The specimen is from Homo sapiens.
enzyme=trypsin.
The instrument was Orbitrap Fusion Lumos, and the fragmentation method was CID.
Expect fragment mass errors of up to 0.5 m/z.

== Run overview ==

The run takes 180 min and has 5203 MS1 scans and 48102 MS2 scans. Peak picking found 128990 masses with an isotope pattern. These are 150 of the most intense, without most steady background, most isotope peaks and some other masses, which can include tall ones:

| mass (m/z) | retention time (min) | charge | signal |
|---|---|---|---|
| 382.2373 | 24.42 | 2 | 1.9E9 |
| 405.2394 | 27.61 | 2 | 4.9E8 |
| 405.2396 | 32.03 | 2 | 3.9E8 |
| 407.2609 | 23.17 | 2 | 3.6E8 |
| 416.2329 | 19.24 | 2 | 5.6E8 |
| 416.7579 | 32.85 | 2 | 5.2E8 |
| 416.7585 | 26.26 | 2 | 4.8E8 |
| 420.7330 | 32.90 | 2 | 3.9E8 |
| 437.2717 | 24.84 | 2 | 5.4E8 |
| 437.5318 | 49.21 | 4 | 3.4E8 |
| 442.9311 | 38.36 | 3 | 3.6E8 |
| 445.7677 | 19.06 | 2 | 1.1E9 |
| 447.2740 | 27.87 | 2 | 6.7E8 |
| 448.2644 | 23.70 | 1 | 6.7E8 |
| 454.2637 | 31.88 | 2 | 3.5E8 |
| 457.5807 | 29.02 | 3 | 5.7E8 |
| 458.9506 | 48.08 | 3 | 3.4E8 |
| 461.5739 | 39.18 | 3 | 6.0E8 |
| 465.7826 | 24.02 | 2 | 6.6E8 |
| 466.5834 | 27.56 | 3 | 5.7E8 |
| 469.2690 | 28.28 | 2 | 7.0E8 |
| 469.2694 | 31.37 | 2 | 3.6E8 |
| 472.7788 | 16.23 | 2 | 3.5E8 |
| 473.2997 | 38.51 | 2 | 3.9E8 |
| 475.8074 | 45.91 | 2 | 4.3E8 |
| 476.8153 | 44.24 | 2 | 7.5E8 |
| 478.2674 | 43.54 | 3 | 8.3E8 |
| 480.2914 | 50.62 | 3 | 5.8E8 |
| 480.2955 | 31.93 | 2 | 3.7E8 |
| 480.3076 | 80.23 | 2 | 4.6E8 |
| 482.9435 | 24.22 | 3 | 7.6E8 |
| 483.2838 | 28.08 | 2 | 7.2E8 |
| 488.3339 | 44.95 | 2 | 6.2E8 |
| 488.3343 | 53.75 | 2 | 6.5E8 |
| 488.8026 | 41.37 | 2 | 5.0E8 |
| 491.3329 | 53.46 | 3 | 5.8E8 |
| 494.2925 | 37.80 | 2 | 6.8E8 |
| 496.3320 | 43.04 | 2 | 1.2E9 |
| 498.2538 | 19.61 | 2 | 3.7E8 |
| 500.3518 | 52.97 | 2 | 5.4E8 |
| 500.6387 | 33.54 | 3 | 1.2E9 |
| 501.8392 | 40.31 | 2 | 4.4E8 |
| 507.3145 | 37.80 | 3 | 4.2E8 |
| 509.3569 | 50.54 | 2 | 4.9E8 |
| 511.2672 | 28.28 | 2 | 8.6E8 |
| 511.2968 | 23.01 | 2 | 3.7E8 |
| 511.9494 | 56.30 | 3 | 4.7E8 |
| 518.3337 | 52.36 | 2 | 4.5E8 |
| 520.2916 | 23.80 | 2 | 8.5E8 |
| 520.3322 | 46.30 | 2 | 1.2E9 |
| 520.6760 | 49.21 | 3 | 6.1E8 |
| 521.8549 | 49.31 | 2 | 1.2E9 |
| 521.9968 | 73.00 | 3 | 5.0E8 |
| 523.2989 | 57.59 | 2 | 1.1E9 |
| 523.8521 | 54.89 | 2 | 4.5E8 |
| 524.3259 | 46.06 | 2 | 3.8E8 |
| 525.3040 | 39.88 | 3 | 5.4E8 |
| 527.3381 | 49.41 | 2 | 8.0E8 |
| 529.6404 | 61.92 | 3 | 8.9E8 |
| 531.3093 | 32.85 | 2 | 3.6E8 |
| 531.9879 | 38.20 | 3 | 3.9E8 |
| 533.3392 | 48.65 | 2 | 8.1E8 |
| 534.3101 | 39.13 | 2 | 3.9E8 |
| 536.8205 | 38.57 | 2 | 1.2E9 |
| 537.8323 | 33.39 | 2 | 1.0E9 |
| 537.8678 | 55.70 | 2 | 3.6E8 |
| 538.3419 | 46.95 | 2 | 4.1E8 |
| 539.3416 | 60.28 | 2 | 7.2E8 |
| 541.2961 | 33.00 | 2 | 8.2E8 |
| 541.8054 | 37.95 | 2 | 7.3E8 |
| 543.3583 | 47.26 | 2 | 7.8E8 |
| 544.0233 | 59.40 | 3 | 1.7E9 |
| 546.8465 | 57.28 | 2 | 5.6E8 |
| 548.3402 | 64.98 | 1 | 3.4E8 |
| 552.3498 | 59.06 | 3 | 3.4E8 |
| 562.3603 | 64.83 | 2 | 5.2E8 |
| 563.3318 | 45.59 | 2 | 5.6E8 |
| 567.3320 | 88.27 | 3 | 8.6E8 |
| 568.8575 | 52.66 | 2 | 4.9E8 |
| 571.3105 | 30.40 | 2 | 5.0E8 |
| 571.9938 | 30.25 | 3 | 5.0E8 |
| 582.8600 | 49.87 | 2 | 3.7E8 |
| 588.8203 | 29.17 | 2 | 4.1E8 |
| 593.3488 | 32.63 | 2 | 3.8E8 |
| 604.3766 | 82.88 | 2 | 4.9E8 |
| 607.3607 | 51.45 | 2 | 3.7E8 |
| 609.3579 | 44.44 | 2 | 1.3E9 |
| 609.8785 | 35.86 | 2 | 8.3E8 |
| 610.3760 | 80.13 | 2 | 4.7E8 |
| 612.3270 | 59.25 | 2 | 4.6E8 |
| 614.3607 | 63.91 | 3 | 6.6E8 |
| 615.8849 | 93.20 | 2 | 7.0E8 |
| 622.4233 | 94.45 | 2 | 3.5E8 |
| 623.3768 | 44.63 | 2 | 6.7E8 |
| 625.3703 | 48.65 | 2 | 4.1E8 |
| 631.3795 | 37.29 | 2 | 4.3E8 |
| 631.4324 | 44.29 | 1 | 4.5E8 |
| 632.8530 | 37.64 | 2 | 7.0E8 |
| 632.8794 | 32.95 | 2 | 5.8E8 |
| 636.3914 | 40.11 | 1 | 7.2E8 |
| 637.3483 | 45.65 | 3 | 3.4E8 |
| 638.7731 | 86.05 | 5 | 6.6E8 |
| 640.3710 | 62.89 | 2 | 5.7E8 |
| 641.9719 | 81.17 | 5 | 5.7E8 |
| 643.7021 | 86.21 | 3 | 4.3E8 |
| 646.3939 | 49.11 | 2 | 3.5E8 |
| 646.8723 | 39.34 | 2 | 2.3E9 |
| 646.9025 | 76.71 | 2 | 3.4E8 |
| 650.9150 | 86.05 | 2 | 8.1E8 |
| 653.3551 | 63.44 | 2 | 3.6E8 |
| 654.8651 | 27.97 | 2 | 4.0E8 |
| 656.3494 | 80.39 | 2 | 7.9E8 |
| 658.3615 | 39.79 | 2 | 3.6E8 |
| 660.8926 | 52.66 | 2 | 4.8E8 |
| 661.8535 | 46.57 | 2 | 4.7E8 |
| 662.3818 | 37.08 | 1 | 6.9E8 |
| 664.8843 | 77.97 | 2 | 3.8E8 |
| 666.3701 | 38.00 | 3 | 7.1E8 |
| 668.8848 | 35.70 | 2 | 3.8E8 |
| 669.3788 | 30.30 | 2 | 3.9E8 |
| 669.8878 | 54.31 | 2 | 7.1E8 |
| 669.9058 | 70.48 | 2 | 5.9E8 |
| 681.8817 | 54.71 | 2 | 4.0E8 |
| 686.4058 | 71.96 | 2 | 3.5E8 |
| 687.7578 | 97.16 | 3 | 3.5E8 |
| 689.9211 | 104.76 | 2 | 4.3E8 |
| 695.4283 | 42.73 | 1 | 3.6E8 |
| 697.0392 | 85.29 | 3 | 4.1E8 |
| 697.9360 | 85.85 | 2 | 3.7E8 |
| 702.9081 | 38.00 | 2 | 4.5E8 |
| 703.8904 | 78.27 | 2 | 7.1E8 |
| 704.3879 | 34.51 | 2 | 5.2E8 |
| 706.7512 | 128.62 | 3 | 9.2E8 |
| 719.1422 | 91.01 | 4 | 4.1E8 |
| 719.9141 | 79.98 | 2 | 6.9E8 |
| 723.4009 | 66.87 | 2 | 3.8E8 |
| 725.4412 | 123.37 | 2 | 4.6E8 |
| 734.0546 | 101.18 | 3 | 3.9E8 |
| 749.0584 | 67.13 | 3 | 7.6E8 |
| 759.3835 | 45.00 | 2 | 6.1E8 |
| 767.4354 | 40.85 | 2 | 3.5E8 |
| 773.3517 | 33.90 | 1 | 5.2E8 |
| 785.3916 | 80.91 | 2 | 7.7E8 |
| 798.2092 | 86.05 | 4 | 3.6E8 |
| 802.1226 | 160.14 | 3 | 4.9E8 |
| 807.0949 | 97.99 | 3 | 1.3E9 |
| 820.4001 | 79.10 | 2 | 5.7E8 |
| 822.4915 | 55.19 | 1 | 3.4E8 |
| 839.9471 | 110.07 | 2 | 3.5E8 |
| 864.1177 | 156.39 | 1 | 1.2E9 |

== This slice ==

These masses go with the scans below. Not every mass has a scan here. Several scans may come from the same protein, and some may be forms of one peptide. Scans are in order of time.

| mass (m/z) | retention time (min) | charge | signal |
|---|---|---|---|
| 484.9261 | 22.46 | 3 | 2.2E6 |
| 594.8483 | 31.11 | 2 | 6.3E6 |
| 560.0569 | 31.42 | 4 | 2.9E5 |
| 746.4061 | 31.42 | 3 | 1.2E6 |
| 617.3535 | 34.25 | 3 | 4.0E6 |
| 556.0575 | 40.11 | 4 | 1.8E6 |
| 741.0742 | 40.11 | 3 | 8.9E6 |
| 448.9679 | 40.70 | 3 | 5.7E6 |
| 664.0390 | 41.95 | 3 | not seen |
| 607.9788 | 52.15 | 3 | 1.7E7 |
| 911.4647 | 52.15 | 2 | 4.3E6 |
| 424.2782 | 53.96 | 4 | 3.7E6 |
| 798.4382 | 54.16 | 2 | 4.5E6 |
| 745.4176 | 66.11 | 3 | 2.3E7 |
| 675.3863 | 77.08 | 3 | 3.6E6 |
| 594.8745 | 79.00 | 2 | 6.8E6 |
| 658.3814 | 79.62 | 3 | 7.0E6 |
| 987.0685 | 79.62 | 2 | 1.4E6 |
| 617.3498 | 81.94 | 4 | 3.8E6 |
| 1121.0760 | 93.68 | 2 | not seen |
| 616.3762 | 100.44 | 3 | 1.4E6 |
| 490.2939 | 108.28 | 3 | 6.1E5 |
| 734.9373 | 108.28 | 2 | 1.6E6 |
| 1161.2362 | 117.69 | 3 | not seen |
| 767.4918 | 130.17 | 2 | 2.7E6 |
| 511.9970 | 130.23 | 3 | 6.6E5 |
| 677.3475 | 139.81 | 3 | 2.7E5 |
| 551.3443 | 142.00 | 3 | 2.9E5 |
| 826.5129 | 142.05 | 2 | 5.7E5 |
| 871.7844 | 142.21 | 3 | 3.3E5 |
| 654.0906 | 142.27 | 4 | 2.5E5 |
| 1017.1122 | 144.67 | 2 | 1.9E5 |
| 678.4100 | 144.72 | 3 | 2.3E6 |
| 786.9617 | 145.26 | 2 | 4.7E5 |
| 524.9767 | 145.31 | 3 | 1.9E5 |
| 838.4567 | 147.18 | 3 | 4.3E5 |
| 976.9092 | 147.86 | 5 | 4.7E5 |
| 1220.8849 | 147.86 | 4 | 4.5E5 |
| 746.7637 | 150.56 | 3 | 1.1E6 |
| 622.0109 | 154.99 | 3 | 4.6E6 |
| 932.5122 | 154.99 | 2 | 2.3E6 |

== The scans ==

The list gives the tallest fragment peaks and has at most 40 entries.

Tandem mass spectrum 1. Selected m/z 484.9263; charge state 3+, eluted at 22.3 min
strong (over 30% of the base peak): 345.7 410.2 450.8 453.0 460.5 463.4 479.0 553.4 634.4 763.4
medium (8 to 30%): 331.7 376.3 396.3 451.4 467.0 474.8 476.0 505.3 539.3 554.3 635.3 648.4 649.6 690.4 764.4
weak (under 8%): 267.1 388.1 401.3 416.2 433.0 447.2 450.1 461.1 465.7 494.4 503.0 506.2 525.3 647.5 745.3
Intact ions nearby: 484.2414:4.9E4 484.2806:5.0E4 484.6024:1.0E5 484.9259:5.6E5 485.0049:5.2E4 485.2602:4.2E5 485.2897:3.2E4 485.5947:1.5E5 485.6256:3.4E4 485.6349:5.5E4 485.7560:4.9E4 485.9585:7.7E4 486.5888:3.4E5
Interpreted peaks: 376.3 is y1; 505.3 is y2; 634.4 is y3; 763.4 is y4; 450.8 is y5++; 416.2 is b1; 553.4 is b2; 690.4 is b3; 345.7 is b3++; 410.2 is b4++; 474.8 is b5++; 539.3 is b6++; 401.3 is b4-H2O++; 465.7 is b5-H2O++; 525.3 is a2; 479.0 is precursor-H2O+++; 506.2 is y2 13C; 554.3 is b2 13C; 635.3 is y3 13C; 764.4 is y4 13C
Sequence: (+229.16)-WHHEEEK(+229.16) (confidence 99%)
From: G patch domain-containing protein 4 (GPATCH4, Q5T3I0)

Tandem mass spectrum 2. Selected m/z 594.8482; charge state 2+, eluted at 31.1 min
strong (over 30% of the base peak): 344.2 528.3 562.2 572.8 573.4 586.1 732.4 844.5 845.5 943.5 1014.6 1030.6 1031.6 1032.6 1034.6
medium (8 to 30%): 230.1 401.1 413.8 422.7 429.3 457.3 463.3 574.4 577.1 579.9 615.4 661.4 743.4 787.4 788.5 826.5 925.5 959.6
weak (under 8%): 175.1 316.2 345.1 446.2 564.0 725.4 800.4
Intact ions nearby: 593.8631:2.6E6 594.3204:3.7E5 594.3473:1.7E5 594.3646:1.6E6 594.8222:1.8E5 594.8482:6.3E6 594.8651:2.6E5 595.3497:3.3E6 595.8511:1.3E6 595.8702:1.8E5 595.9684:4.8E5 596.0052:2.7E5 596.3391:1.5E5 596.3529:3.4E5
Interpreted peaks: 175.1 is y1; 446.2 is y4; 574.4 is y5; 661.4 is y6; 732.4 is y7; 845.5 is y8; 344.2 is b1; 457.3 is b2; 528.3 is b3; 615.4 is b4; 743.4 is b5; 844.5 is b6; 943.5 is b7; 1014.6 is b8; 725.4 is b5-H2O; 826.5 is b6-H2O; 925.5 is b7-H2O; 316.2 is a1; 429.3 is a2; 586.1 is precursor-H2O++
Sequence: (+229.16)-NIASQTVAR (confidence 99%)
From: E3 ubiquitin-protein ligase HERC2 (HERC2, O95714)

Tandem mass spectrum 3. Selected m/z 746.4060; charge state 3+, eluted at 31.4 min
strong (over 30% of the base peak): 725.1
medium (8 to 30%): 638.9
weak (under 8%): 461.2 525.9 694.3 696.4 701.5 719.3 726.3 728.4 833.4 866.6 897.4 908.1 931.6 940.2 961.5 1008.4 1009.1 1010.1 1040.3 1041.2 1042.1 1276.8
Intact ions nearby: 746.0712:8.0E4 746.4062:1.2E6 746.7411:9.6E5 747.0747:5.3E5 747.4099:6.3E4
Interpreted peaks: 461.2 is y4++; 1276.8 is y7; 638.9 is y7++; 961.5 is b7
Sequence: (+229.16)-EM(+15.99)ANAAQPEESTK(+229.16)K(+229.16) (confidence 90%)
From: Zinc finger CCCH domain-containing protein 8 (ZC3H8, Q8N5P1)

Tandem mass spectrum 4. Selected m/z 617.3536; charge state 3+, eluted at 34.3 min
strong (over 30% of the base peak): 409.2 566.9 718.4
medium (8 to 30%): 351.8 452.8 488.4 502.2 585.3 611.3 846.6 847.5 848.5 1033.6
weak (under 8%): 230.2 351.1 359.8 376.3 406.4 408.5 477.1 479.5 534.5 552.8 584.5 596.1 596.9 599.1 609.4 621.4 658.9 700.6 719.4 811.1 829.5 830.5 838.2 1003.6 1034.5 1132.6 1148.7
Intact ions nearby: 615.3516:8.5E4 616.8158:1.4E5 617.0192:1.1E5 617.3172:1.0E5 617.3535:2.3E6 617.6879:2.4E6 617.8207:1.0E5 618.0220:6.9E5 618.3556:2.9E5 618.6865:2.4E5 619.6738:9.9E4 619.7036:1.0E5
Interpreted peaks: 376.3 is y1; 534.5 is y3; 621.4 is y4; 718.4 is y5; 359.8 is y5++; 1033.6 is y8; 1148.7 is y9; 351.8 is b2++; 409.2 is b3++; 452.8 is b4++; 1003.6 is b5; 502.2 is b5++; 1132.6 is b6; 566.9 is b6++; 658.9 is b8++; 829.5 is y6-H2O; 611.3 is precursor-H2O+++; 719.4 is y5 13C; 830.5 is y6-H2O 13C; 1034.5 is y8 13C
Sequence: (+229.16)-K(+229.16)DDSVEPSGTK(+229.16) (confidence 99%)
From: E3 ubiquitin-protein ligase HERC2 (HERC2, O95714)

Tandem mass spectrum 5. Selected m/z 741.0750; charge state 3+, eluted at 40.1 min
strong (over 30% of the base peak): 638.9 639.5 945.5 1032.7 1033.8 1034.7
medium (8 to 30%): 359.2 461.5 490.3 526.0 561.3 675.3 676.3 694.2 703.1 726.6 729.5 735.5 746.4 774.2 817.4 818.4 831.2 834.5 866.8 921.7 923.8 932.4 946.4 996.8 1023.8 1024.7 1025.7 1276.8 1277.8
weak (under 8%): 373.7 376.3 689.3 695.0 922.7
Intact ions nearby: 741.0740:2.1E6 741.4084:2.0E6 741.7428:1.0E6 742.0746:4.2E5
Against scan 3, this peptide measures about 15.99 Da lighter. Recurring here: scan 3's y4++, y7 and y7++. Moved by the same mass: scan 3's b7 to 945.5.
Interpreted peaks: 376.3 is y1; 834.5 is y3; 921.7 is y4; 461.5 is y4++; 526.0 is y5++; 1276.8 is y7; 638.9 is y7++; 703.1 is y8++; 774.2 is y10++; 831.2 is y11++; 866.8 is y12++; 932.4 is y13++; 359.2 is b1; 490.3 is b2; 561.3 is b3; 675.3 is b4; 746.4 is b5; 373.7 is b5++; 817.4 is b6; 945.5 is b7; 923.8 is b13++; 694.2 is b11++ or y8-H2O++; 729.5 is y9-H2O++ or b5-NH3; 735.5 is precursor-H2O+++; 676.3 is b4 13C; 818.4 is b6 13C; 922.7 is y4 13C; 946.4 is b7 13C; 1277.8 is y7 13C
Sequence: (+229.16)-EMANAAQPEESTK(+229.16)K(+229.16) (confidence 99%)
From: Zinc finger CCCH domain-containing protein 8 (ZC3H8, Q8N5P1)

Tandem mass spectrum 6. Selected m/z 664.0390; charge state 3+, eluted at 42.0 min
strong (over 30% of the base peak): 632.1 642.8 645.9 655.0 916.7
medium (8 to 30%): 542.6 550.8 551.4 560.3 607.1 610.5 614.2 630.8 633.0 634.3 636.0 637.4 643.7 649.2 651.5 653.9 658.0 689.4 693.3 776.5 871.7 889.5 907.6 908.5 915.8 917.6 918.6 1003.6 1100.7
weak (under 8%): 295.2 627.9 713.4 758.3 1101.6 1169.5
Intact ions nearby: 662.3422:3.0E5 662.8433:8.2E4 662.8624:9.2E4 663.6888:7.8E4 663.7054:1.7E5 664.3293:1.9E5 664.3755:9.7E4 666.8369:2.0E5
Interpreted peaks: 295.2 is y3++; 1003.6 is y7; 1100.7 is y8; 550.8 is y8++; 560.3 is b4; 689.4 is b5; 776.5 is b6; 889.5 is b7; 758.3 is b6-H2O; 658.0 is precursor-H2O+++; 1101.6 is y8 13C
Sequence: (+229.16)-GSSVESLPPTSEGK(+229.16)R via the M+1 peak (confidence 99%)
From: Mitogen-activated protein kinase kinase kinase 7 (MAP3K7, O43318)

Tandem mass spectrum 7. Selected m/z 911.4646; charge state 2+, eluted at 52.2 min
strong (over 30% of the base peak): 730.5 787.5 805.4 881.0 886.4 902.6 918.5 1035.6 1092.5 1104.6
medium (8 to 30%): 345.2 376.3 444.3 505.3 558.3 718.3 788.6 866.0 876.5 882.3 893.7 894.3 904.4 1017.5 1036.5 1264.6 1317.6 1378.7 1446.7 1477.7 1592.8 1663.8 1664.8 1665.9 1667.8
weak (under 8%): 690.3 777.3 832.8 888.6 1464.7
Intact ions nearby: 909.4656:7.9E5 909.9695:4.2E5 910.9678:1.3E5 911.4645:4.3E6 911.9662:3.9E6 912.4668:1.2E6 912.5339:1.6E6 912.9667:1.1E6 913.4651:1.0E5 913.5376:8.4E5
Interpreted peaks: 376.3 is y1; 505.3 is y2; 730.5 is y4; 787.5 is y5; 918.5 is y6; 1104.6 is y8; 1264.6 is y9; 1378.7 is y10; 1477.7 is y11; 345.2 is b1; 444.3 is b2; 558.3 is b3; 718.3 is b4; 805.4 is b5; 904.4 is b6; 1035.6 is b7; 1092.5 is b8; 1317.6 is b10; 1446.7 is b11; 886.4 is b6-H2O; 690.3 is a4; 777.3 is a5; 876.5 is a6; 1017.5 is y7 or b7-H2O; 902.6 is precursor-H2O++; 788.6 is y5 13C; 1036.5 is b7 13C
Sequence: (+229.16)-DVNC(+57.02)SVMGPQEK(+229.16) (confidence 99%)
From: Dipeptidyl peptidase 1 (CTSC, P53634)

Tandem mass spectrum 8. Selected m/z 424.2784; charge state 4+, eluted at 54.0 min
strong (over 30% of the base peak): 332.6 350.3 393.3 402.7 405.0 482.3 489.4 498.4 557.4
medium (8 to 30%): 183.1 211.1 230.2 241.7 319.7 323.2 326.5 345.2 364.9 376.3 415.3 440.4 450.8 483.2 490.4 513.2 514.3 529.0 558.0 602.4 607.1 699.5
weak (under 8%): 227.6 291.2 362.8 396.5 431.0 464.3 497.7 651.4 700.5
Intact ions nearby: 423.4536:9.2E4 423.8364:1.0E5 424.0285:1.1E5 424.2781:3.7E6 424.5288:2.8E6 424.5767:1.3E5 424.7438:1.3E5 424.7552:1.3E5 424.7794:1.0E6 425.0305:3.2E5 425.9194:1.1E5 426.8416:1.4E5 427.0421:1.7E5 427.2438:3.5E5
Interpreted peaks: 376.3 is y1; 489.4 is y2; 602.4 is y3; 699.5 is y4; 350.3 is y4++; 529.0 is y5++; 557.4 is y6++; 607.1 is y7++; 405.0 is y7+++; 450.8 is y8+++; 345.2 is b1; 482.3 is b2; 241.7 is b2++; 291.2 is b3++; 319.7 is b4++; 498.4 is b5++; 332.6 is b5+++; 402.7 is b7+++; 464.3 is b2-H2O; 483.2 is b2 13C; 490.4 is y2 13C; 700.5 is y4 13C
Sequence: (+229.16)-N(+0.98)HVGK(+229.16)PLLK(+229.16) (confidence 99%)
From: Protein FAM98A (FAM98A, Q8NCA5) (or a close relative)

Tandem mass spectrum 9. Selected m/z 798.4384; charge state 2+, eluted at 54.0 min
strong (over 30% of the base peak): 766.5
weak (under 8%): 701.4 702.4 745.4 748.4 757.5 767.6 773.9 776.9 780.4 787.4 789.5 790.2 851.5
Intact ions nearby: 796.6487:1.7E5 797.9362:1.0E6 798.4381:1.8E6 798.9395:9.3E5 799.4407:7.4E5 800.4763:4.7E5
Interpreted peaks: 745.4 is b5; 789.5 is precursor-H2O++
Sequence: (+229.16)-ELTGDM(+15.99)QLSK(+229.16) (confidence 60%)
From: Activating signal cointegrator 1 complex subunit 3 (ASCC3, Q8N3C0), if the peptide is right

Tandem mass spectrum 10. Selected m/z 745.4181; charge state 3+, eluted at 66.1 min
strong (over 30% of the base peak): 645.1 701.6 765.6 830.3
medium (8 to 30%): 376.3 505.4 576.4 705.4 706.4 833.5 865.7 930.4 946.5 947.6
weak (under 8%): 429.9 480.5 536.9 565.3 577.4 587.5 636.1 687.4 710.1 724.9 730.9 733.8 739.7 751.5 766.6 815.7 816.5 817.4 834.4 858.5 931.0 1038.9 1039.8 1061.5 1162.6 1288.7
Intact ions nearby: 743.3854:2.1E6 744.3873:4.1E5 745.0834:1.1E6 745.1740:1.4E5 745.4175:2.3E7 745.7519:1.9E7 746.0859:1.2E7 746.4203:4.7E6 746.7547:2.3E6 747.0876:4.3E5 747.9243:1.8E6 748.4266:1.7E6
Interpreted peaks: 376.3 is y1; 505.4 is y2; 576.4 is y3; 705.4 is y4; 833.5 is y5; 946.5 is y6; 1061.5 is y7; 1162.6 is y8; 858.5 is b6; 429.9 is b6++; 480.5 is b7++; 536.9 is b8++; 587.5 is b9++; 1288.7 is b10; 645.1 is b10++; 701.6 is b11++; 765.6 is b12++; 830.3 is b13++; 865.7 is b14++; 930.4 is b15++; 687.4 is y4-H2O; 816.5 is y5-NH3; 577.4 is y3 13C; 706.4 is y4 13C; 817.4 is y5-NH3 13C; 834.4 is y5 13C; 947.6 is y6 13C
Sequence: (+229.16)-RSTQGVTLTDLQEAEK(+229.16) (confidence 99%)
From: Protein phosphatase 1 regulatory subunit 12A (PPP1R12A, O14974)

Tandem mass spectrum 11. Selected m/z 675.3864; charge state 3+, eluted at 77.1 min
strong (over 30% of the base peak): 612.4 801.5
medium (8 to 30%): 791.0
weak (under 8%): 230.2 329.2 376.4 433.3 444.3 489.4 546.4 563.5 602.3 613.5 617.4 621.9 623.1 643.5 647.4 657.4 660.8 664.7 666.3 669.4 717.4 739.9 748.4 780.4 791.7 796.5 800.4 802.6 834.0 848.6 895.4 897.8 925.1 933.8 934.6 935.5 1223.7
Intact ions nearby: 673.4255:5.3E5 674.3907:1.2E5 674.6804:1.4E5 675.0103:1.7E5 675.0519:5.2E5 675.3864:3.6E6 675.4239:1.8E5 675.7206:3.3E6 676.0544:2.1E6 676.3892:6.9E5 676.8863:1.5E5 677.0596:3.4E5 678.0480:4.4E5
Interpreted peaks: 433.3 is y2; 546.4 is y3; 617.4 is y4; 801.5 is y6; 717.4 is y9++; 791.0 is y10++; 848.6 is y11++; 329.2 is b1; 444.3 is b2; 1223.7 is b6; 612.4 is b6++; 739.9 is b9++; 796.5 is b10++; 669.4 is precursor-H2O+++; 802.6 is y6 13C
Sequence: (+229.16)-VDFC(+57.02)K(+229.16)DPSAIGK(+229.16) (confidence 99%)
From: Caspase-6 (CASP6, P55212)

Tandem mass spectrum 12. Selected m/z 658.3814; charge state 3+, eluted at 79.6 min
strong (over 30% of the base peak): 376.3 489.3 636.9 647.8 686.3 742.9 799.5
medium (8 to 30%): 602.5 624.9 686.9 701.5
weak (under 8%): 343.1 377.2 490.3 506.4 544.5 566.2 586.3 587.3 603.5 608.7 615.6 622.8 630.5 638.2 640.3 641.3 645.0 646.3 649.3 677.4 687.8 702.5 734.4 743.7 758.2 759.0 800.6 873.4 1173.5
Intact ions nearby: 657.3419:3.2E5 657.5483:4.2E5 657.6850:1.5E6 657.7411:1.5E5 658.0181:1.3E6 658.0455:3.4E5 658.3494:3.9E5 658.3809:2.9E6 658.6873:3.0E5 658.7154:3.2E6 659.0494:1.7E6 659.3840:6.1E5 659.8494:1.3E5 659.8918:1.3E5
Interpreted peaks: 376.3 is y1; 489.3 is y2; 602.5 is y3; 701.5 is y4; 615.6 is y9++; 873.4 is b6; 1173.5 is b9; 587.3 is b9++; 636.9 is b10++; 686.3 is b11++; 742.9 is b12++; 799.5 is b13++; 677.4 is b11-H2O++; 377.2 is y1 13C; 490.3 is y2 13C; 603.5 is y3 13C; 702.5 is y4 13C
Sequence: (+229.16)-TEVQGEDGQVVLIK(+229.16) (confidence 99%)
From: DNA-directed RNA polymerase III subunit RPC4 (POLR3D, P05423)

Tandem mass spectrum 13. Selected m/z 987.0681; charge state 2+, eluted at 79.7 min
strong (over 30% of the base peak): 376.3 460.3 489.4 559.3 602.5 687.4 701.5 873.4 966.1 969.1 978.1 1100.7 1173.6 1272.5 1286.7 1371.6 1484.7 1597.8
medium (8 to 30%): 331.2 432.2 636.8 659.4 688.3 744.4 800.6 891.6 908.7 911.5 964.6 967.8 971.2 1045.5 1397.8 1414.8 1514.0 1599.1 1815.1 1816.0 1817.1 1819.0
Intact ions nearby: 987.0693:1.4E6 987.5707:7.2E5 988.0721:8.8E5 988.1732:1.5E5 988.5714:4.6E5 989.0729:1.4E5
Same neutral mass as scan 12, at another charge and at about the same time. The peaks in common include that scan's b6, b9, y1, y2, y3 and y4.
Interpreted peaks: 376.3 is y1; 489.4 is y2; 602.5 is y3; 701.5 is y4; 800.6 is y5; 1100.7 is y8; 1286.7 is y10; 1414.8 is y11; 1514.0 is y12; 331.2 is b1; 460.3 is b2; 559.3 is b3; 687.4 is b4; 744.4 is b5; 873.4 is b6; 1045.5 is b8; 1173.6 is b9; 1272.5 is b10; 1371.6 is b11; 1484.7 is b12; 1597.8 is b13; 1397.8 is y11-NH3; 432.2 is a2; 659.4 is a4; 978.1 is precursor-H2O++; 688.3 is b4 13C
Sequence: (+229.16)-TEVQGEDGQVVLIK(+229.16) (confidence 99%)
From: DNA-directed RNA polymerase III subunit RPC4 (POLR3D, P05423)

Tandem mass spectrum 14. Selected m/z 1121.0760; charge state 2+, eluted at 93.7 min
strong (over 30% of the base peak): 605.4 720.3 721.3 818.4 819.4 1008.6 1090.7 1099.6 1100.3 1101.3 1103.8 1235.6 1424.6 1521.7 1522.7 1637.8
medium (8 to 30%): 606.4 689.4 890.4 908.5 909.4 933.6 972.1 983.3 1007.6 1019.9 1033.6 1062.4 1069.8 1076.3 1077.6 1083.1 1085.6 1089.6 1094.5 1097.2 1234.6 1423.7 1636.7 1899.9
Interpreted peaks: 689.4 is y6; 818.4 is y7; 933.6 is y8; 1234.6 is y11; 1521.7 is y14; 1636.7 is y15; 605.4 is b3; 720.3 is b4; 908.5 is b6; 1007.6 is b7; 1423.7 is b11; 890.4 is b6-H2O; 606.4 is b3 13C; 909.4 is b6 13C
Sequence: (+229.16)-LFDDSTVTTVDESQVVTR (confidence 90%)
From: Ubiquitin carboxyl-terminal hydrolase 19 (USP19, O94966)

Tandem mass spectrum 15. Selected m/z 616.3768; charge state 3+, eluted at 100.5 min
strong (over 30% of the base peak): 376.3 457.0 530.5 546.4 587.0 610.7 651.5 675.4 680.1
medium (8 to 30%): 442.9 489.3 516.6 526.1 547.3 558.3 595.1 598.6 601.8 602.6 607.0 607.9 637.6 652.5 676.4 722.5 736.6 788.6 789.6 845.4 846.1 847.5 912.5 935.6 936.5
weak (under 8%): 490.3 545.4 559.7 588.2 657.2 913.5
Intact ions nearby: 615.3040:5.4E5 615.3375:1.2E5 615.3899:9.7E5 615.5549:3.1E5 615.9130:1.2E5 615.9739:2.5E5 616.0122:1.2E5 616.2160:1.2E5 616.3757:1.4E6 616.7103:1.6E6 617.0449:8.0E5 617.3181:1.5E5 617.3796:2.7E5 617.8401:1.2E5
Interpreted peaks: 376.3 is y1; 489.3 is y2; 546.4 is y3; 675.4 is y4; 788.6 is y5; 935.6 is y6; 912.5 is b6; 457.0 is b6++; 530.5 is b7++; 587.0 is b8++; 651.5 is b9++; 680.1 is b10++; 736.6 is b11++; 610.7 is precursor-H2O+++; 547.3 is y3 13C; 676.4 is y4 13C; 789.6 is y5 13C; 913.5 is b6 13C; 936.5 is y6 13C
Sequence: (+229.16)-ERGQLVFLEGLK(+229.16) (confidence 99%)
From: Elongator complex protein 6 (ELP6, Q0PNE2)

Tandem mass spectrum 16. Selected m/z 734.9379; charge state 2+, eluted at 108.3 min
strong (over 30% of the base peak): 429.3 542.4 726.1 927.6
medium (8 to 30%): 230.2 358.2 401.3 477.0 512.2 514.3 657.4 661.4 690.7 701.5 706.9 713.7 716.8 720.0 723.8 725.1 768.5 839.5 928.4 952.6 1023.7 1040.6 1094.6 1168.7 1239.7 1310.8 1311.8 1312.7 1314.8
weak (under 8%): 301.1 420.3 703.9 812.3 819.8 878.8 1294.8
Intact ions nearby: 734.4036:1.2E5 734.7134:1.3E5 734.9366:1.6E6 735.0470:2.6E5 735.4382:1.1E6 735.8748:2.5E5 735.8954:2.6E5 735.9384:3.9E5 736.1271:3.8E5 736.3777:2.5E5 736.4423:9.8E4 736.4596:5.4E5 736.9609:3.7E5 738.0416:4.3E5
Interpreted peaks: 701.5 is y7; 927.6 is y9; 1040.6 is y10; 1168.7 is y12; 301.1 is b1; 358.2 is b2; 429.3 is b3; 542.4 is b4; 768.5 is b6; 839.5 is b7; 952.6 is b8; 1023.7 is b9; 1094.6 is b10; 1294.8 is b12; 401.3 is a3; 726.1 is precursor-H2O++; 928.4 is y9 13C
Sequence: (+229.16)-AGALPEAIAALSR (confidence 99%)
From: Tubulin epsilon and delta complex protein 1 (TEDC1, Q86SX3)

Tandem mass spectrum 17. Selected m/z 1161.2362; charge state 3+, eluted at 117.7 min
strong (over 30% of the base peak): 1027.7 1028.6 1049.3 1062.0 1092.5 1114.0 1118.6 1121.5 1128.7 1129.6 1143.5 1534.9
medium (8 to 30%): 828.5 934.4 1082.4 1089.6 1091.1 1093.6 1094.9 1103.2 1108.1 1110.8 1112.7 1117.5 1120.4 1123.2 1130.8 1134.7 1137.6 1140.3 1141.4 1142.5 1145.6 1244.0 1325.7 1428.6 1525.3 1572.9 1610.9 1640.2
Interpreted peaks: 1049.3 is y7; 1428.6 is y10; 1082.4 is y17++; 1110.8 is y18++; 1027.7 is b18++; 1103.2 is b19++; 934.4 is y6 or b7
Sequence: (+229.16)-GADINYANVDGLTALHQAC(+47.98)IDDNVDMVK(+229.16) (confidence 35%)
From: Protein phosphatase 1 regulatory subunit 12A (PPP1R12A, O14974), if the peptide is right

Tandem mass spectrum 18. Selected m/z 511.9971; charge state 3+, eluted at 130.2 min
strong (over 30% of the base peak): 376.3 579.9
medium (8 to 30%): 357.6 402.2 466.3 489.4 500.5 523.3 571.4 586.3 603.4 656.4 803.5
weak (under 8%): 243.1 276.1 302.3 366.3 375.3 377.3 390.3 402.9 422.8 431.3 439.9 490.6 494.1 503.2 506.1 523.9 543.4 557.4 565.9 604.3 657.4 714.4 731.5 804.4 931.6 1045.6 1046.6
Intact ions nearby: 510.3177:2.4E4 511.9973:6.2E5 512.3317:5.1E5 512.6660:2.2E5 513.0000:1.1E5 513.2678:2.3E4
Interpreted peaks: 376.3 is y1; 489.4 is y2; 603.4 is y3; 302.3 is y3++; 731.5 is y4; 366.3 is y4++; 439.9 is y5++; 543.4 is b3; 656.4 is b4; 803.5 is b5; 402.2 is b5++; 931.6 is b6; 466.3 is b6++; 1045.6 is b7; 523.3 is b7++; 579.9 is b8++; 586.3 is y3-NH3; 714.4 is y4-NH3; 506.1 is precursor-H2O+++; 377.3 is y1 13C; 490.6 is y2 13C; 604.3 is y3 13C; 657.4 is b4 13C; 804.4 is b5 13C; 1046.6 is b7 13C
Sequence: (+229.16)-VLTLFQNIK(+229.16) (confidence 99%)
From: Armadillo repeat-containing protein 10 (ARMC10, Q8N2F6)

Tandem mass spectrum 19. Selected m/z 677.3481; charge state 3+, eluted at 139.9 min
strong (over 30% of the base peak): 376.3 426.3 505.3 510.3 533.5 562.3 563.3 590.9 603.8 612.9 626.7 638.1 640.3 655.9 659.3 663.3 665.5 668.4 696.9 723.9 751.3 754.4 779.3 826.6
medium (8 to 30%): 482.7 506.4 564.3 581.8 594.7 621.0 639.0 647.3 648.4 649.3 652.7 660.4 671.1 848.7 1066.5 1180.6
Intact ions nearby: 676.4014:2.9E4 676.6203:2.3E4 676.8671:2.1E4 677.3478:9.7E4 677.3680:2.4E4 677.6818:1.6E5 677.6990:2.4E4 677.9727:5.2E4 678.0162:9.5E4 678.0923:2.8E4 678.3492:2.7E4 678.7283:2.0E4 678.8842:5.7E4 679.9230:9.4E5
Interpreted peaks: 510.3 is y4; 638.1 is y5; 751.3 is y6; 376.3 is y6++; 1066.5 is y9; 754.4 is b4; 533.5 is b7++; 1180.6 is b8; 640.3 is b9++; 696.9 is b10++; 826.6 is b12++
Sequence: (+229.16)-YVDFPITDVLQMM(+15.99)GR (confidence 75%); or (+229.16)-YVDFPITDVLQM(+15.99)MGR (confidence 15%)
The peaks do not settle the modification site.
From: Activating signal cointegrator 1 complex subunit 3 (ASCC3, Q8N3C0)

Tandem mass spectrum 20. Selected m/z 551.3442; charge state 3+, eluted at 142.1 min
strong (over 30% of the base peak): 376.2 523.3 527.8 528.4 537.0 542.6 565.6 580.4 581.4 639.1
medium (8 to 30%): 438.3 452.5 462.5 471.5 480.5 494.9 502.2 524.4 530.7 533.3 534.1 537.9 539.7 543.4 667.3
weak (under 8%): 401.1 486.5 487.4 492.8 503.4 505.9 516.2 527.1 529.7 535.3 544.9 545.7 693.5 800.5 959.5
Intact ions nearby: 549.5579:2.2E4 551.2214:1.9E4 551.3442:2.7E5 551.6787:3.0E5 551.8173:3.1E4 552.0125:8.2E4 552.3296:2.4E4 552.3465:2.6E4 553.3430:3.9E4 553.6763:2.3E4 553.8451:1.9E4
Interpreted peaks: 376.2 is y1; 523.3 is y2; 580.4 is y3; 693.5 is y4; 959.5 is b7; 480.5 is b7++; 537.0 is b8++; 565.6 is b9++; 639.1 is b10++; 438.3 is b2-H2O; 471.5 is b7-H2O++; 527.8 is b8-H2O++; 545.7 is precursor-H2O+++; 524.4 is y2 13C; 581.4 is y3 13C
Sequence: (+229.16)-LLPGFTTLGFK(+229.16) (confidence 90%)
From: Bromodomain-containing protein 9 (BRD9, Q9H8M2)

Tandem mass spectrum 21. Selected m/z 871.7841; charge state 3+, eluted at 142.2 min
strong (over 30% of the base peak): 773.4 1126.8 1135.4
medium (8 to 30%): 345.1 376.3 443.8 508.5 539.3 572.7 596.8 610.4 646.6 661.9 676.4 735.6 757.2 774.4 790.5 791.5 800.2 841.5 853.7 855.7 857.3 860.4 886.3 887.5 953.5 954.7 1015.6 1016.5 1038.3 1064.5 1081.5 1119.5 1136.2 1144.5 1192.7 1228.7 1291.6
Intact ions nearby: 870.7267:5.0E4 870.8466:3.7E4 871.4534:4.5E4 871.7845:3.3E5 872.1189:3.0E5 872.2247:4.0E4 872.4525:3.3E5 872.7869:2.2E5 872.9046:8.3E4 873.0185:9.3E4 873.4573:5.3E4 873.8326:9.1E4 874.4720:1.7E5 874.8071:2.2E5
Interpreted peaks: 376.3 is y1; 676.4 is y3; 790.5 is y4; 953.5 is y5; 1081.5 is y6; 661.9 is y8++; 735.6 is y9++; 800.2 is y10++; 1135.4 is y16++; 757.2 is y16+++; 345.1 is b1; 610.4 is b4; 773.4 is b5; 443.8 is b6++; 1015.6 is b7; 1144.5 is b8; 572.7 is b8++; 1291.6 is b9; 646.6 is b9++; 1119.5 is b16++; 1064.5 is y6-NH3; 1192.7 is y7-NH3; 539.3 is y2 or b3; 1038.3 is y14++ or b15++; 774.4 is b5 13C; 791.5 is y4 13C; 954.7 is y5 13C
Sequence: (+229.16)-DPPAYIEEFLQQYNHYK(+229.16) (confidence 99%)
From: Protein SDA1 homolog (SDAD1, Q9NVU7)

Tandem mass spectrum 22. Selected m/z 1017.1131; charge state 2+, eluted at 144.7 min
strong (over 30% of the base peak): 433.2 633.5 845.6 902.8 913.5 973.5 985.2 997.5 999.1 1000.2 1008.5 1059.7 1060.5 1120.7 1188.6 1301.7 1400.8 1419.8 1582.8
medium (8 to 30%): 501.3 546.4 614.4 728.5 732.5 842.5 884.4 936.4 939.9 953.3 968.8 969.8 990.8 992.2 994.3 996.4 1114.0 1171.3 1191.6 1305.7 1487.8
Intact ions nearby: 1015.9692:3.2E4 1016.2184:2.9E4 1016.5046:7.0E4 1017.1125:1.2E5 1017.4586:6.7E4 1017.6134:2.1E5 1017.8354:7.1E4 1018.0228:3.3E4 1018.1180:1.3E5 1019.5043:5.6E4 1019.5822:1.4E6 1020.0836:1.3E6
Interpreted peaks: 433.2 is y2; 546.4 is y3; 633.5 is y4; 732.5 is y5; 845.6 is y6; 973.5 is y7; 1120.7 is y8; 1191.6 is y9; 1305.7 is y10; 1419.8 is y11; 501.3 is b3; 614.4 is b4; 728.5 is b5; 842.5 is b6; 913.5 is b7; 1060.5 is b8; 1188.6 is b9; 1301.7 is b10; 1400.8 is b11; 1487.8 is b12; 1008.5 is precursor-H2O++
Sequence: (+229.16)-ASLINNAFQLVSIGK(+229.16) (confidence 99%)
From: Endoplasmic reticulum aminopeptidase 1 (ERAP1, Q9NZ08)

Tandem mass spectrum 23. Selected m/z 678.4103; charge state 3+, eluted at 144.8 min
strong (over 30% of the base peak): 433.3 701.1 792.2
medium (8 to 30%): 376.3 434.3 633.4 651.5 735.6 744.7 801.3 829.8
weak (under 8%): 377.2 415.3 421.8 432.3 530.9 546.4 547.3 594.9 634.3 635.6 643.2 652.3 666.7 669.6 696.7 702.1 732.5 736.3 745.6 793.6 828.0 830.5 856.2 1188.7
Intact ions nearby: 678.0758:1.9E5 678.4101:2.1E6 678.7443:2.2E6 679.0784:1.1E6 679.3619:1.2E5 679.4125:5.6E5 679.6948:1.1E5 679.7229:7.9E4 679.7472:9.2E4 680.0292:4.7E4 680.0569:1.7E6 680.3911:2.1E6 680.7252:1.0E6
The same neutral mass as scan 22, at another charge and at about the same time. The peaks in common include scan 22's b9, y2, y3, y4 and y5.
Interpreted peaks: 376.3 is y1; 433.3 is y2; 546.4 is y3; 633.4 is y4; 732.5 is y5; 1188.7 is b9; 594.9 is b9++; 651.5 is b10++; 701.1 is b11++; 744.7 is b12++; 801.3 is b13++; 829.8 is b14++; 735.6 is b12-H2O++; 792.2 is b13-H2O++; 377.2 is y1 13C; 434.3 is y2 13C; 547.3 is y3 13C; 634.3 is y4 13C
Sequence: (+229.16)-ASLINNAFQLVSIGK(+229.16) (confidence 90%)
From: Endoplasmic reticulum aminopeptidase 1 (ERAP1, Q9NZ08)

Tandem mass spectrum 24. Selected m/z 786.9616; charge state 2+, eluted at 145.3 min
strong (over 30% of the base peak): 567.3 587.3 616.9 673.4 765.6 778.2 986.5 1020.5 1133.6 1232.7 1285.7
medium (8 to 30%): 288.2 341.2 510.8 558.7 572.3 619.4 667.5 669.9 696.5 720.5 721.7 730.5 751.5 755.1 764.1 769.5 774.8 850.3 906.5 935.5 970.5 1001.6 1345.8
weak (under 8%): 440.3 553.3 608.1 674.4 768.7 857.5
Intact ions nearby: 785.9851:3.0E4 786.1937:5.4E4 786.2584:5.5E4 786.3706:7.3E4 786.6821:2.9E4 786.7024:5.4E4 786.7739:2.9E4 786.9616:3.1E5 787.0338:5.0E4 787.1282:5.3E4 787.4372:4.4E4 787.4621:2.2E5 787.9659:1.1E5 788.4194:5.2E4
Interpreted peaks: 288.2 is y2; 1001.6 is y9; 558.7 is y10++; 572.3 is b3; 857.5 is b6; 970.5 is b7; 1285.7 is b10; 440.3 is b2-NH3; 667.5 is b4-H2O; 769.5 is b5-NH3 or y7-H2O; 778.2 is precursor-H2O++
Sequence: (+229.16)-NIDLTAIISDLR (confidence 90%)
From: Outer dense fiber protein 2 (ODF2, Q5BJF6)

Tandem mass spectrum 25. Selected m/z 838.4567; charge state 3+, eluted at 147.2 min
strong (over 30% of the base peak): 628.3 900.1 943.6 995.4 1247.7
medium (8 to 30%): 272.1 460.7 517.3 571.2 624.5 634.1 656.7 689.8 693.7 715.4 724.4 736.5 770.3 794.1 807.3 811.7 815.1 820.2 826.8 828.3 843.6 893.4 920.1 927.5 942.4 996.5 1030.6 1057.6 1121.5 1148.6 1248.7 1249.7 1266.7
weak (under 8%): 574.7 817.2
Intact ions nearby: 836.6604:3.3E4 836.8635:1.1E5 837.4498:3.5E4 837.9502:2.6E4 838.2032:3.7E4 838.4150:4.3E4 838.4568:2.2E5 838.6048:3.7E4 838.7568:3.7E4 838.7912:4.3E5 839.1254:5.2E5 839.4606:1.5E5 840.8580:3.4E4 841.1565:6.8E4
Interpreted peaks: 272.1 is y2; 571.2 is y5; 628.3 is y6; 715.4 is y7; 828.3 is y8; 927.5 is y9; 1266.7 is y12; 634.1 is y12++; 807.3 is b6; 460.7 is b7++; 517.3 is b8++; 1148.6 is b9; 574.7 is b9++; 1247.7 is b10; 794.1 is b13++; 843.6 is b14++; 900.1 is b15++; 943.6 is b16++; 1057.6 is b19++; 1121.5 is b20++; 1248.7 is b10 13C
Sequence: (+229.16)-TASFGNILDVPEIVISGNGQPR (confidence 99%)
From: Mitogen-activated protein kinase kinase kinase 7 (MAP3K7, O43318)

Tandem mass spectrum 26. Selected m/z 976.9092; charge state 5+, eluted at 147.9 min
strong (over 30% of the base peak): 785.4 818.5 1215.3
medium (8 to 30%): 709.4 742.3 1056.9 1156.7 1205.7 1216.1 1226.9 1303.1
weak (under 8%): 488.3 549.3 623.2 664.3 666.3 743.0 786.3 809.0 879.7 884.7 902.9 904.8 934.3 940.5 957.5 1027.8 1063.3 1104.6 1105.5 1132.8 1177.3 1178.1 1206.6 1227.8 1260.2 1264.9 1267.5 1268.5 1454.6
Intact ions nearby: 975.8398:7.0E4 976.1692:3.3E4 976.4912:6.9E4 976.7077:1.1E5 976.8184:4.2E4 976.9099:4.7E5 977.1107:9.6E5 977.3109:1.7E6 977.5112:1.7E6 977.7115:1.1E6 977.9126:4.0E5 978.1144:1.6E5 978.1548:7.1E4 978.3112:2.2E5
Interpreted peaks: 549.3 is y4; 664.3 is y5; 488.3 is y8++; 1104.6 is y9; 1267.5 is y10; 809.0 is y13++; 1215.3 is y21++; 1264.9 is y22++; 884.7 is b12++; 934.3 is b13++; 1063.3 is b15++; 1177.3 is b17++; 785.4 is b17+++; 1226.9 is b18++; 818.5 is b18+++; 1056.9 is b25+++; 1156.7 is b28+++; 1205.7 is b29+++; 1303.1 is b31+++; 957.5 is y8-H2O; 1105.5 is y9 13C; 1268.5 is y10 13C
Sequence: (+229.16)-K(+229.16)PRPVSLFSTPVVEEVEVPSSLDESPMAFYEPTLDC(+57.02)TLR (confidence 99%)
From: General transcription factor 3C polypeptide 1 (GTF3C1, Q12789)

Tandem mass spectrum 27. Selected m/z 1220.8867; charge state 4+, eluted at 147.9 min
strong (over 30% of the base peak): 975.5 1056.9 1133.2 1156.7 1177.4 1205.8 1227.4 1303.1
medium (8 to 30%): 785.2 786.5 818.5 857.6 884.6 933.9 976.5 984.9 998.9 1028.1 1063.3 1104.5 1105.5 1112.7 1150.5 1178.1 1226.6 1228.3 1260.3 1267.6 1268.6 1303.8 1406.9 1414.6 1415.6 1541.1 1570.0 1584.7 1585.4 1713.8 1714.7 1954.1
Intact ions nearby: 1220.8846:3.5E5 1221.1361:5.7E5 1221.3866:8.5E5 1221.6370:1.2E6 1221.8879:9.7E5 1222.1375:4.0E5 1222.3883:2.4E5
Same neutral mass as scan 26, at another charge and at about the same time. Shared peaks include scan 26's b15++, b17++, b18++, b25+++, b28+++, b31+++, y9 and y10.
Interpreted peaks: 975.5 is y8; 1104.5 is y9; 1267.6 is y10; 1414.6 is y11; 1713.8 is y14; 857.6 is y14++; 786.5 is b10++; 884.6 is b12++; 933.9 is b13++; 998.9 is b14++; 1063.3 is b15++; 1112.7 is b16++; 1177.4 is b17++; 1226.6 is b18++; 984.9 is b23+++; 1541.1 is b24++; 1584.7 is b25++; 1056.9 is b25+++; 1156.7 is b28+++; 1303.1 is b31+++; 1205.8 is b29+++ or y21-H2O++; 976.5 is y8 13C; 1105.5 is y9 13C; 1268.6 is y10 13C; 1415.6 is y11 13C; 1714.7 is y14 13C
Sequence: (+229.16)-K(+229.16)PRPVSLFSTPVVEEVEVPSSLDESPMAFYEPTLDC(+57.02)TLR (confidence 90%)
From: General transcription factor 3C polypeptide 1 (GTF3C1, Q12789)

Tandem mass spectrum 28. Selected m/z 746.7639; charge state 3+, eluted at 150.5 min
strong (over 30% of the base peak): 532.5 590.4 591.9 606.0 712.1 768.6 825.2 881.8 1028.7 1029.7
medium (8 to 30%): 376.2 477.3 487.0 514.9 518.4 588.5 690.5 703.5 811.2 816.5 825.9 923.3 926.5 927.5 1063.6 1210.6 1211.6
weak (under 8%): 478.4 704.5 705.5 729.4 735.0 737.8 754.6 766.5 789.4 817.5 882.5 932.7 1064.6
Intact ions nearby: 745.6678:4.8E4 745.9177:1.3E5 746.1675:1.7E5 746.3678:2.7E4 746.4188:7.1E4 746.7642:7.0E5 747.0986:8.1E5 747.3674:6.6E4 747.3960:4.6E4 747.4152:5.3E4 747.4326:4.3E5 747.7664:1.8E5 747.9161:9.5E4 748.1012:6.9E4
Interpreted peaks: 376.2 is y1; 477.3 is y2; 590.4 is y3; 703.5 is y4; 816.5 is y5; 1028.7 is y7; 514.9 is y7++; 588.5 is y8++; 766.5 is b4; 926.5 is b5; 1063.6 is b6; 532.5 is b6++; 1210.6 is b7; 606.0 is b7++; 712.1 is b9++; 768.6 is b10++; 825.2 is b11++; 881.8 is b12++; 923.3 is b13-H2O++; 478.4 is y2 13C; 704.5 is y4 13C; 817.5 is y5 13C; 927.5 is b5 13C; 1029.7 is y7 13C; 1064.6 is b6 13C; 1211.6 is b7 13C
Sequence: (+229.16)-ILFYC(+57.02)HFPDLLLTK(+229.16) (confidence 99%)
From: Alpha-1,3/1,6-mannosyltransferase ALG2 (ALG2, Q9H553)

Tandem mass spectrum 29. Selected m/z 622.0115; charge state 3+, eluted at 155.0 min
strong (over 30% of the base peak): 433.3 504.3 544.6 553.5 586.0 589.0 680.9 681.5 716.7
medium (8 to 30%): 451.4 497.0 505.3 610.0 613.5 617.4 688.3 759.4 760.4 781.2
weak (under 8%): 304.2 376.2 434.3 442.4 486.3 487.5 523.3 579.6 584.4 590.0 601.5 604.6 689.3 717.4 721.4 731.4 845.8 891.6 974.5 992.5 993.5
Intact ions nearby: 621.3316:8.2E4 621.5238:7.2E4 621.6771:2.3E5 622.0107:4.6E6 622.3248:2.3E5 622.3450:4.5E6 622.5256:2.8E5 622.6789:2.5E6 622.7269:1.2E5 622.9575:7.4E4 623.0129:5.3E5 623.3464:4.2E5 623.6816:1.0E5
Interpreted peaks: 304.2 is y2; 433.3 is y3; 504.3 is y4; 617.4 is y5; 688.3 is y6; 759.4 is y7; 584.4 is b3; 731.4 is b4; 891.6 is b5; 992.5 is b6; 497.0 is b6++; 553.5 is b7++; 589.0 is b8++; 680.9 is b10++; 716.7 is b11++; 781.2 is b12++; 486.3 is y4-H2O; 974.5 is b6-H2O; 544.6 is b7-H2O++; 434.3 is y3 13C; 505.3 is y4 13C; 689.3 is y6 13C; 760.4 is y7 13C; 993.5 is b6 13C
Sequence: (+229.16)-QLIFC(+57.02)TLAALAEER (confidence 99%)
From: tRNA (guanine(27)-N(2))-dimethyltransferase (TRMT1L, Q7Z2T5)

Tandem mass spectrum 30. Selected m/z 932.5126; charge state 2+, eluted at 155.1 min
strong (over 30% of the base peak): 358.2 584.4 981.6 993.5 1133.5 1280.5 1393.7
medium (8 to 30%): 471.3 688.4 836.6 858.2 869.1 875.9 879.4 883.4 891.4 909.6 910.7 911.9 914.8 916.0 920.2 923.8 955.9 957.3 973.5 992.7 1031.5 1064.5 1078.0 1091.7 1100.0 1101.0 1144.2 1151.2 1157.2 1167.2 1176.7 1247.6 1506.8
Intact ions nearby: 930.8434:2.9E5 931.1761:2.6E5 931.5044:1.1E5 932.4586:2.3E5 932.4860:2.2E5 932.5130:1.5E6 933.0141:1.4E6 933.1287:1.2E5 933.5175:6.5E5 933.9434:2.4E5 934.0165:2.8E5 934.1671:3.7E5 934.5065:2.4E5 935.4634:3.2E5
Same neutral mass as scan 29, at another charge and at about the same time. Shared peaks include that scan's b3, b5 and y6.
Interpreted peaks: 688.4 is y6; 973.5 is y9; 1133.5 is y10; 1280.5 is y11; 1393.7 is y12; 1506.8 is y13; 358.2 is b1; 471.3 is b2; 584.4 is b3; 891.4 is b5; 1176.7 is b8; 1247.6 is b9; 923.8 is precursor-H2O++
Sequence: (+229.16)-QLIFC(+57.02)TLAALAEER (confidence 99%)
From: tRNA (guanine(27)-N(2))-dimethyltransferase (TRMT1L, Q7Z2T5)

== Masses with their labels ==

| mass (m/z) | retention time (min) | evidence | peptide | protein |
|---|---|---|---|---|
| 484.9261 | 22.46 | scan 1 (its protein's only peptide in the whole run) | (+229.16)-WHHEEEK(+229.16) | GPATCH4 (rests on one peptide) |
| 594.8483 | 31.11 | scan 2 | (+229.16)-NIASQTVAR | HERC2 |
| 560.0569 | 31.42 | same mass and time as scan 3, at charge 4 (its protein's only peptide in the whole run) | (+229.16)-EM(+15.99)ANAAQPEESTK(+229.16)K(+229.16) | ZC3H8 (rests on one peptide) |
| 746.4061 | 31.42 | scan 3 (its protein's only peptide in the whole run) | (+229.16)-EM(+15.99)ANAAQPEESTK(+229.16)K(+229.16) | ZC3H8 (rests on one peptide) |
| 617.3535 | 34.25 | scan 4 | (+229.16)-K(+229.16)DDSVEPSGTK(+229.16) | HERC2 |
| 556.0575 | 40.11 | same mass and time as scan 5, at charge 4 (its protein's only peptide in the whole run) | (+229.16)-EMANAAQPEESTK(+229.16)K(+229.16) | ZC3H8 (rests on one peptide) |
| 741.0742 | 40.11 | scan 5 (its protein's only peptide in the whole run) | (+229.16)-EMANAAQPEESTK(+229.16)K(+229.16) | ZC3H8 (rests on one peptide) |
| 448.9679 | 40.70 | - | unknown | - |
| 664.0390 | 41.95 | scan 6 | (+229.16)-GSSVESLPPTSEGK(+229.16)R via the M+1 peak | MAP3K7 |
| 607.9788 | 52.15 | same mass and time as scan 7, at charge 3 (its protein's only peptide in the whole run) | (+229.16)-DVNC(+57.02)SVMGPQEK(+229.16) | CTSC (rests on one peptide) |
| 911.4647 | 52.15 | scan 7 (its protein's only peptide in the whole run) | (+229.16)-DVNC(+57.02)SVMGPQEK(+229.16) | CTSC (rests on one peptide) |
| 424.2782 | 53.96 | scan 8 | (+229.16)-N(+0.98)HVGK(+229.16)PLLK(+229.16) | FAM98A (or a close relative) |
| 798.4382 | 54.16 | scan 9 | (+229.16)-ELTGDM(+15.99)QLSK(+229.16) (uncertain) | ASCC3, if the peptide is right |
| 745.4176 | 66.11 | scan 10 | (+229.16)-RSTQGVTLTDLQEAEK(+229.16) | PPP1R12A |
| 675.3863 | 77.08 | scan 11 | (+229.16)-VDFC(+57.02)K(+229.16)DPSAIGK(+229.16) | CASP6 |
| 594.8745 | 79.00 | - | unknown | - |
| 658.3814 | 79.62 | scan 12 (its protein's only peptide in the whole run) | (+229.16)-TEVQGEDGQVVLIK(+229.16) | POLR3D (rests on one peptide) |
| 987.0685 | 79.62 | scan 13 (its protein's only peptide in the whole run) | (+229.16)-TEVQGEDGQVVLIK(+229.16) | POLR3D (rests on one peptide) |
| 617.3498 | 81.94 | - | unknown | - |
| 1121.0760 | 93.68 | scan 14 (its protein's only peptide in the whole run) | (+229.16)-LFDDSTVTTVDESQVVTR | USP19 (rests on one peptide) |
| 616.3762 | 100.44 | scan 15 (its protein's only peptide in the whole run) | (+229.16)-ERGQLVFLEGLK(+229.16) | ELP6 (rests on one peptide) |
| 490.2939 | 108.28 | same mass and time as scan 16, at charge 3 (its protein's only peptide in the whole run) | (+229.16)-AGALPEAIAALSR | TEDC1 (rests on one peptide) |
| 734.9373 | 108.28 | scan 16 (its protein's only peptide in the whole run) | (+229.16)-AGALPEAIAALSR | TEDC1 (rests on one peptide) |
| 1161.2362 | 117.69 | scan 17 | (+229.16)-GADINYANVDGLTALHQAC(+47.98)IDDNVDMVK(+229.16) (only a guess) | PPP1R12A, if the peptide is right |
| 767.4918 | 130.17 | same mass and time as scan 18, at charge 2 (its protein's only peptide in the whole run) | (+229.16)-VLTLFQNIK(+229.16) | ARMC10 (rests on one peptide) |
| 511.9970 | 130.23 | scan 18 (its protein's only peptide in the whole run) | (+229.16)-VLTLFQNIK(+229.16) | ARMC10 (rests on one peptide) |
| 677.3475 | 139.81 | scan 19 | (+229.16)-YVDFPITDVLQMM(+15.99)GR (site uncertain) | ASCC3 |
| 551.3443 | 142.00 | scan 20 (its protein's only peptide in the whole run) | (+229.16)-LLPGFTTLGFK(+229.16) | BRD9 (rests on one peptide) |
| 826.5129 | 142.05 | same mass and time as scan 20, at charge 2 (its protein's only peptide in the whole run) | (+229.16)-LLPGFTTLGFK(+229.16) | BRD9 (rests on one peptide) |
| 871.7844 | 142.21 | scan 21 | (+229.16)-DPPAYIEEFLQQYNHYK(+229.16) | SDAD1 |
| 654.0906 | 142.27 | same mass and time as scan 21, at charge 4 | (+229.16)-DPPAYIEEFLQQYNHYK(+229.16) | SDAD1 |
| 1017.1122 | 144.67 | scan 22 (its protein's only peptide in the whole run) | (+229.16)-ASLINNAFQLVSIGK(+229.16) | ERAP1 (rests on one peptide) |
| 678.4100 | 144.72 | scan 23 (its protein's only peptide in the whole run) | (+229.16)-ASLINNAFQLVSIGK(+229.16) | ERAP1 (rests on one peptide) |
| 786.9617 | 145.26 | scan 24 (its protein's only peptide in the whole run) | (+229.16)-NIDLTAIISDLR | ODF2 (rests on one peptide) |
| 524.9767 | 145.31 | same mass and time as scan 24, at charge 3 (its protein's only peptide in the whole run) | (+229.16)-NIDLTAIISDLR | ODF2 (rests on one peptide) |
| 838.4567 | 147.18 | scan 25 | (+229.16)-TASFGNILDVPEIVISGNGQPR | MAP3K7 |
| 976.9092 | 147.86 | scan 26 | (+229.16)-K(+229.16)PRPVSLFSTPVVEEVEVPSSLDESPMAFYEPTLDC(+57.02)TLR | GTF3C1 |
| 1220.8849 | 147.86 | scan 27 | (+229.16)-K(+229.16)PRPVSLFSTPVVEEVEVPSSLDESPMAFYEPTLDC(+57.02)TLR | GTF3C1 |
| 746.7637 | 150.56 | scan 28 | (+229.16)-ILFYC(+57.02)HFPDLLLTK(+229.16) | ALG2 |
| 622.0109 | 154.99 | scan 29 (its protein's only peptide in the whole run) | (+229.16)-QLIFC(+57.02)TLAALAEER | TRMT1L (rests on one peptide) |
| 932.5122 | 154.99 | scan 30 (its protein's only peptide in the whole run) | (+229.16)-QLIFC(+57.02)TLAALAEER | TRMT1L (rests on one peptide) |

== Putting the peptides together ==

- Scans 2 and 4: 2 peptides of E3 ubiquitin-protein ligase HERC2 (HERC2, O95714). These scans cover residues 62-72 and 1018-1026 of its 4834 residues.
- Scans 6 and 25: 2 peptides of Mitogen-activated protein kinase kinase kinase 7 (MAP3K7, O43318). These scans cover residues 373-387 and 415-436 of its 606 residues.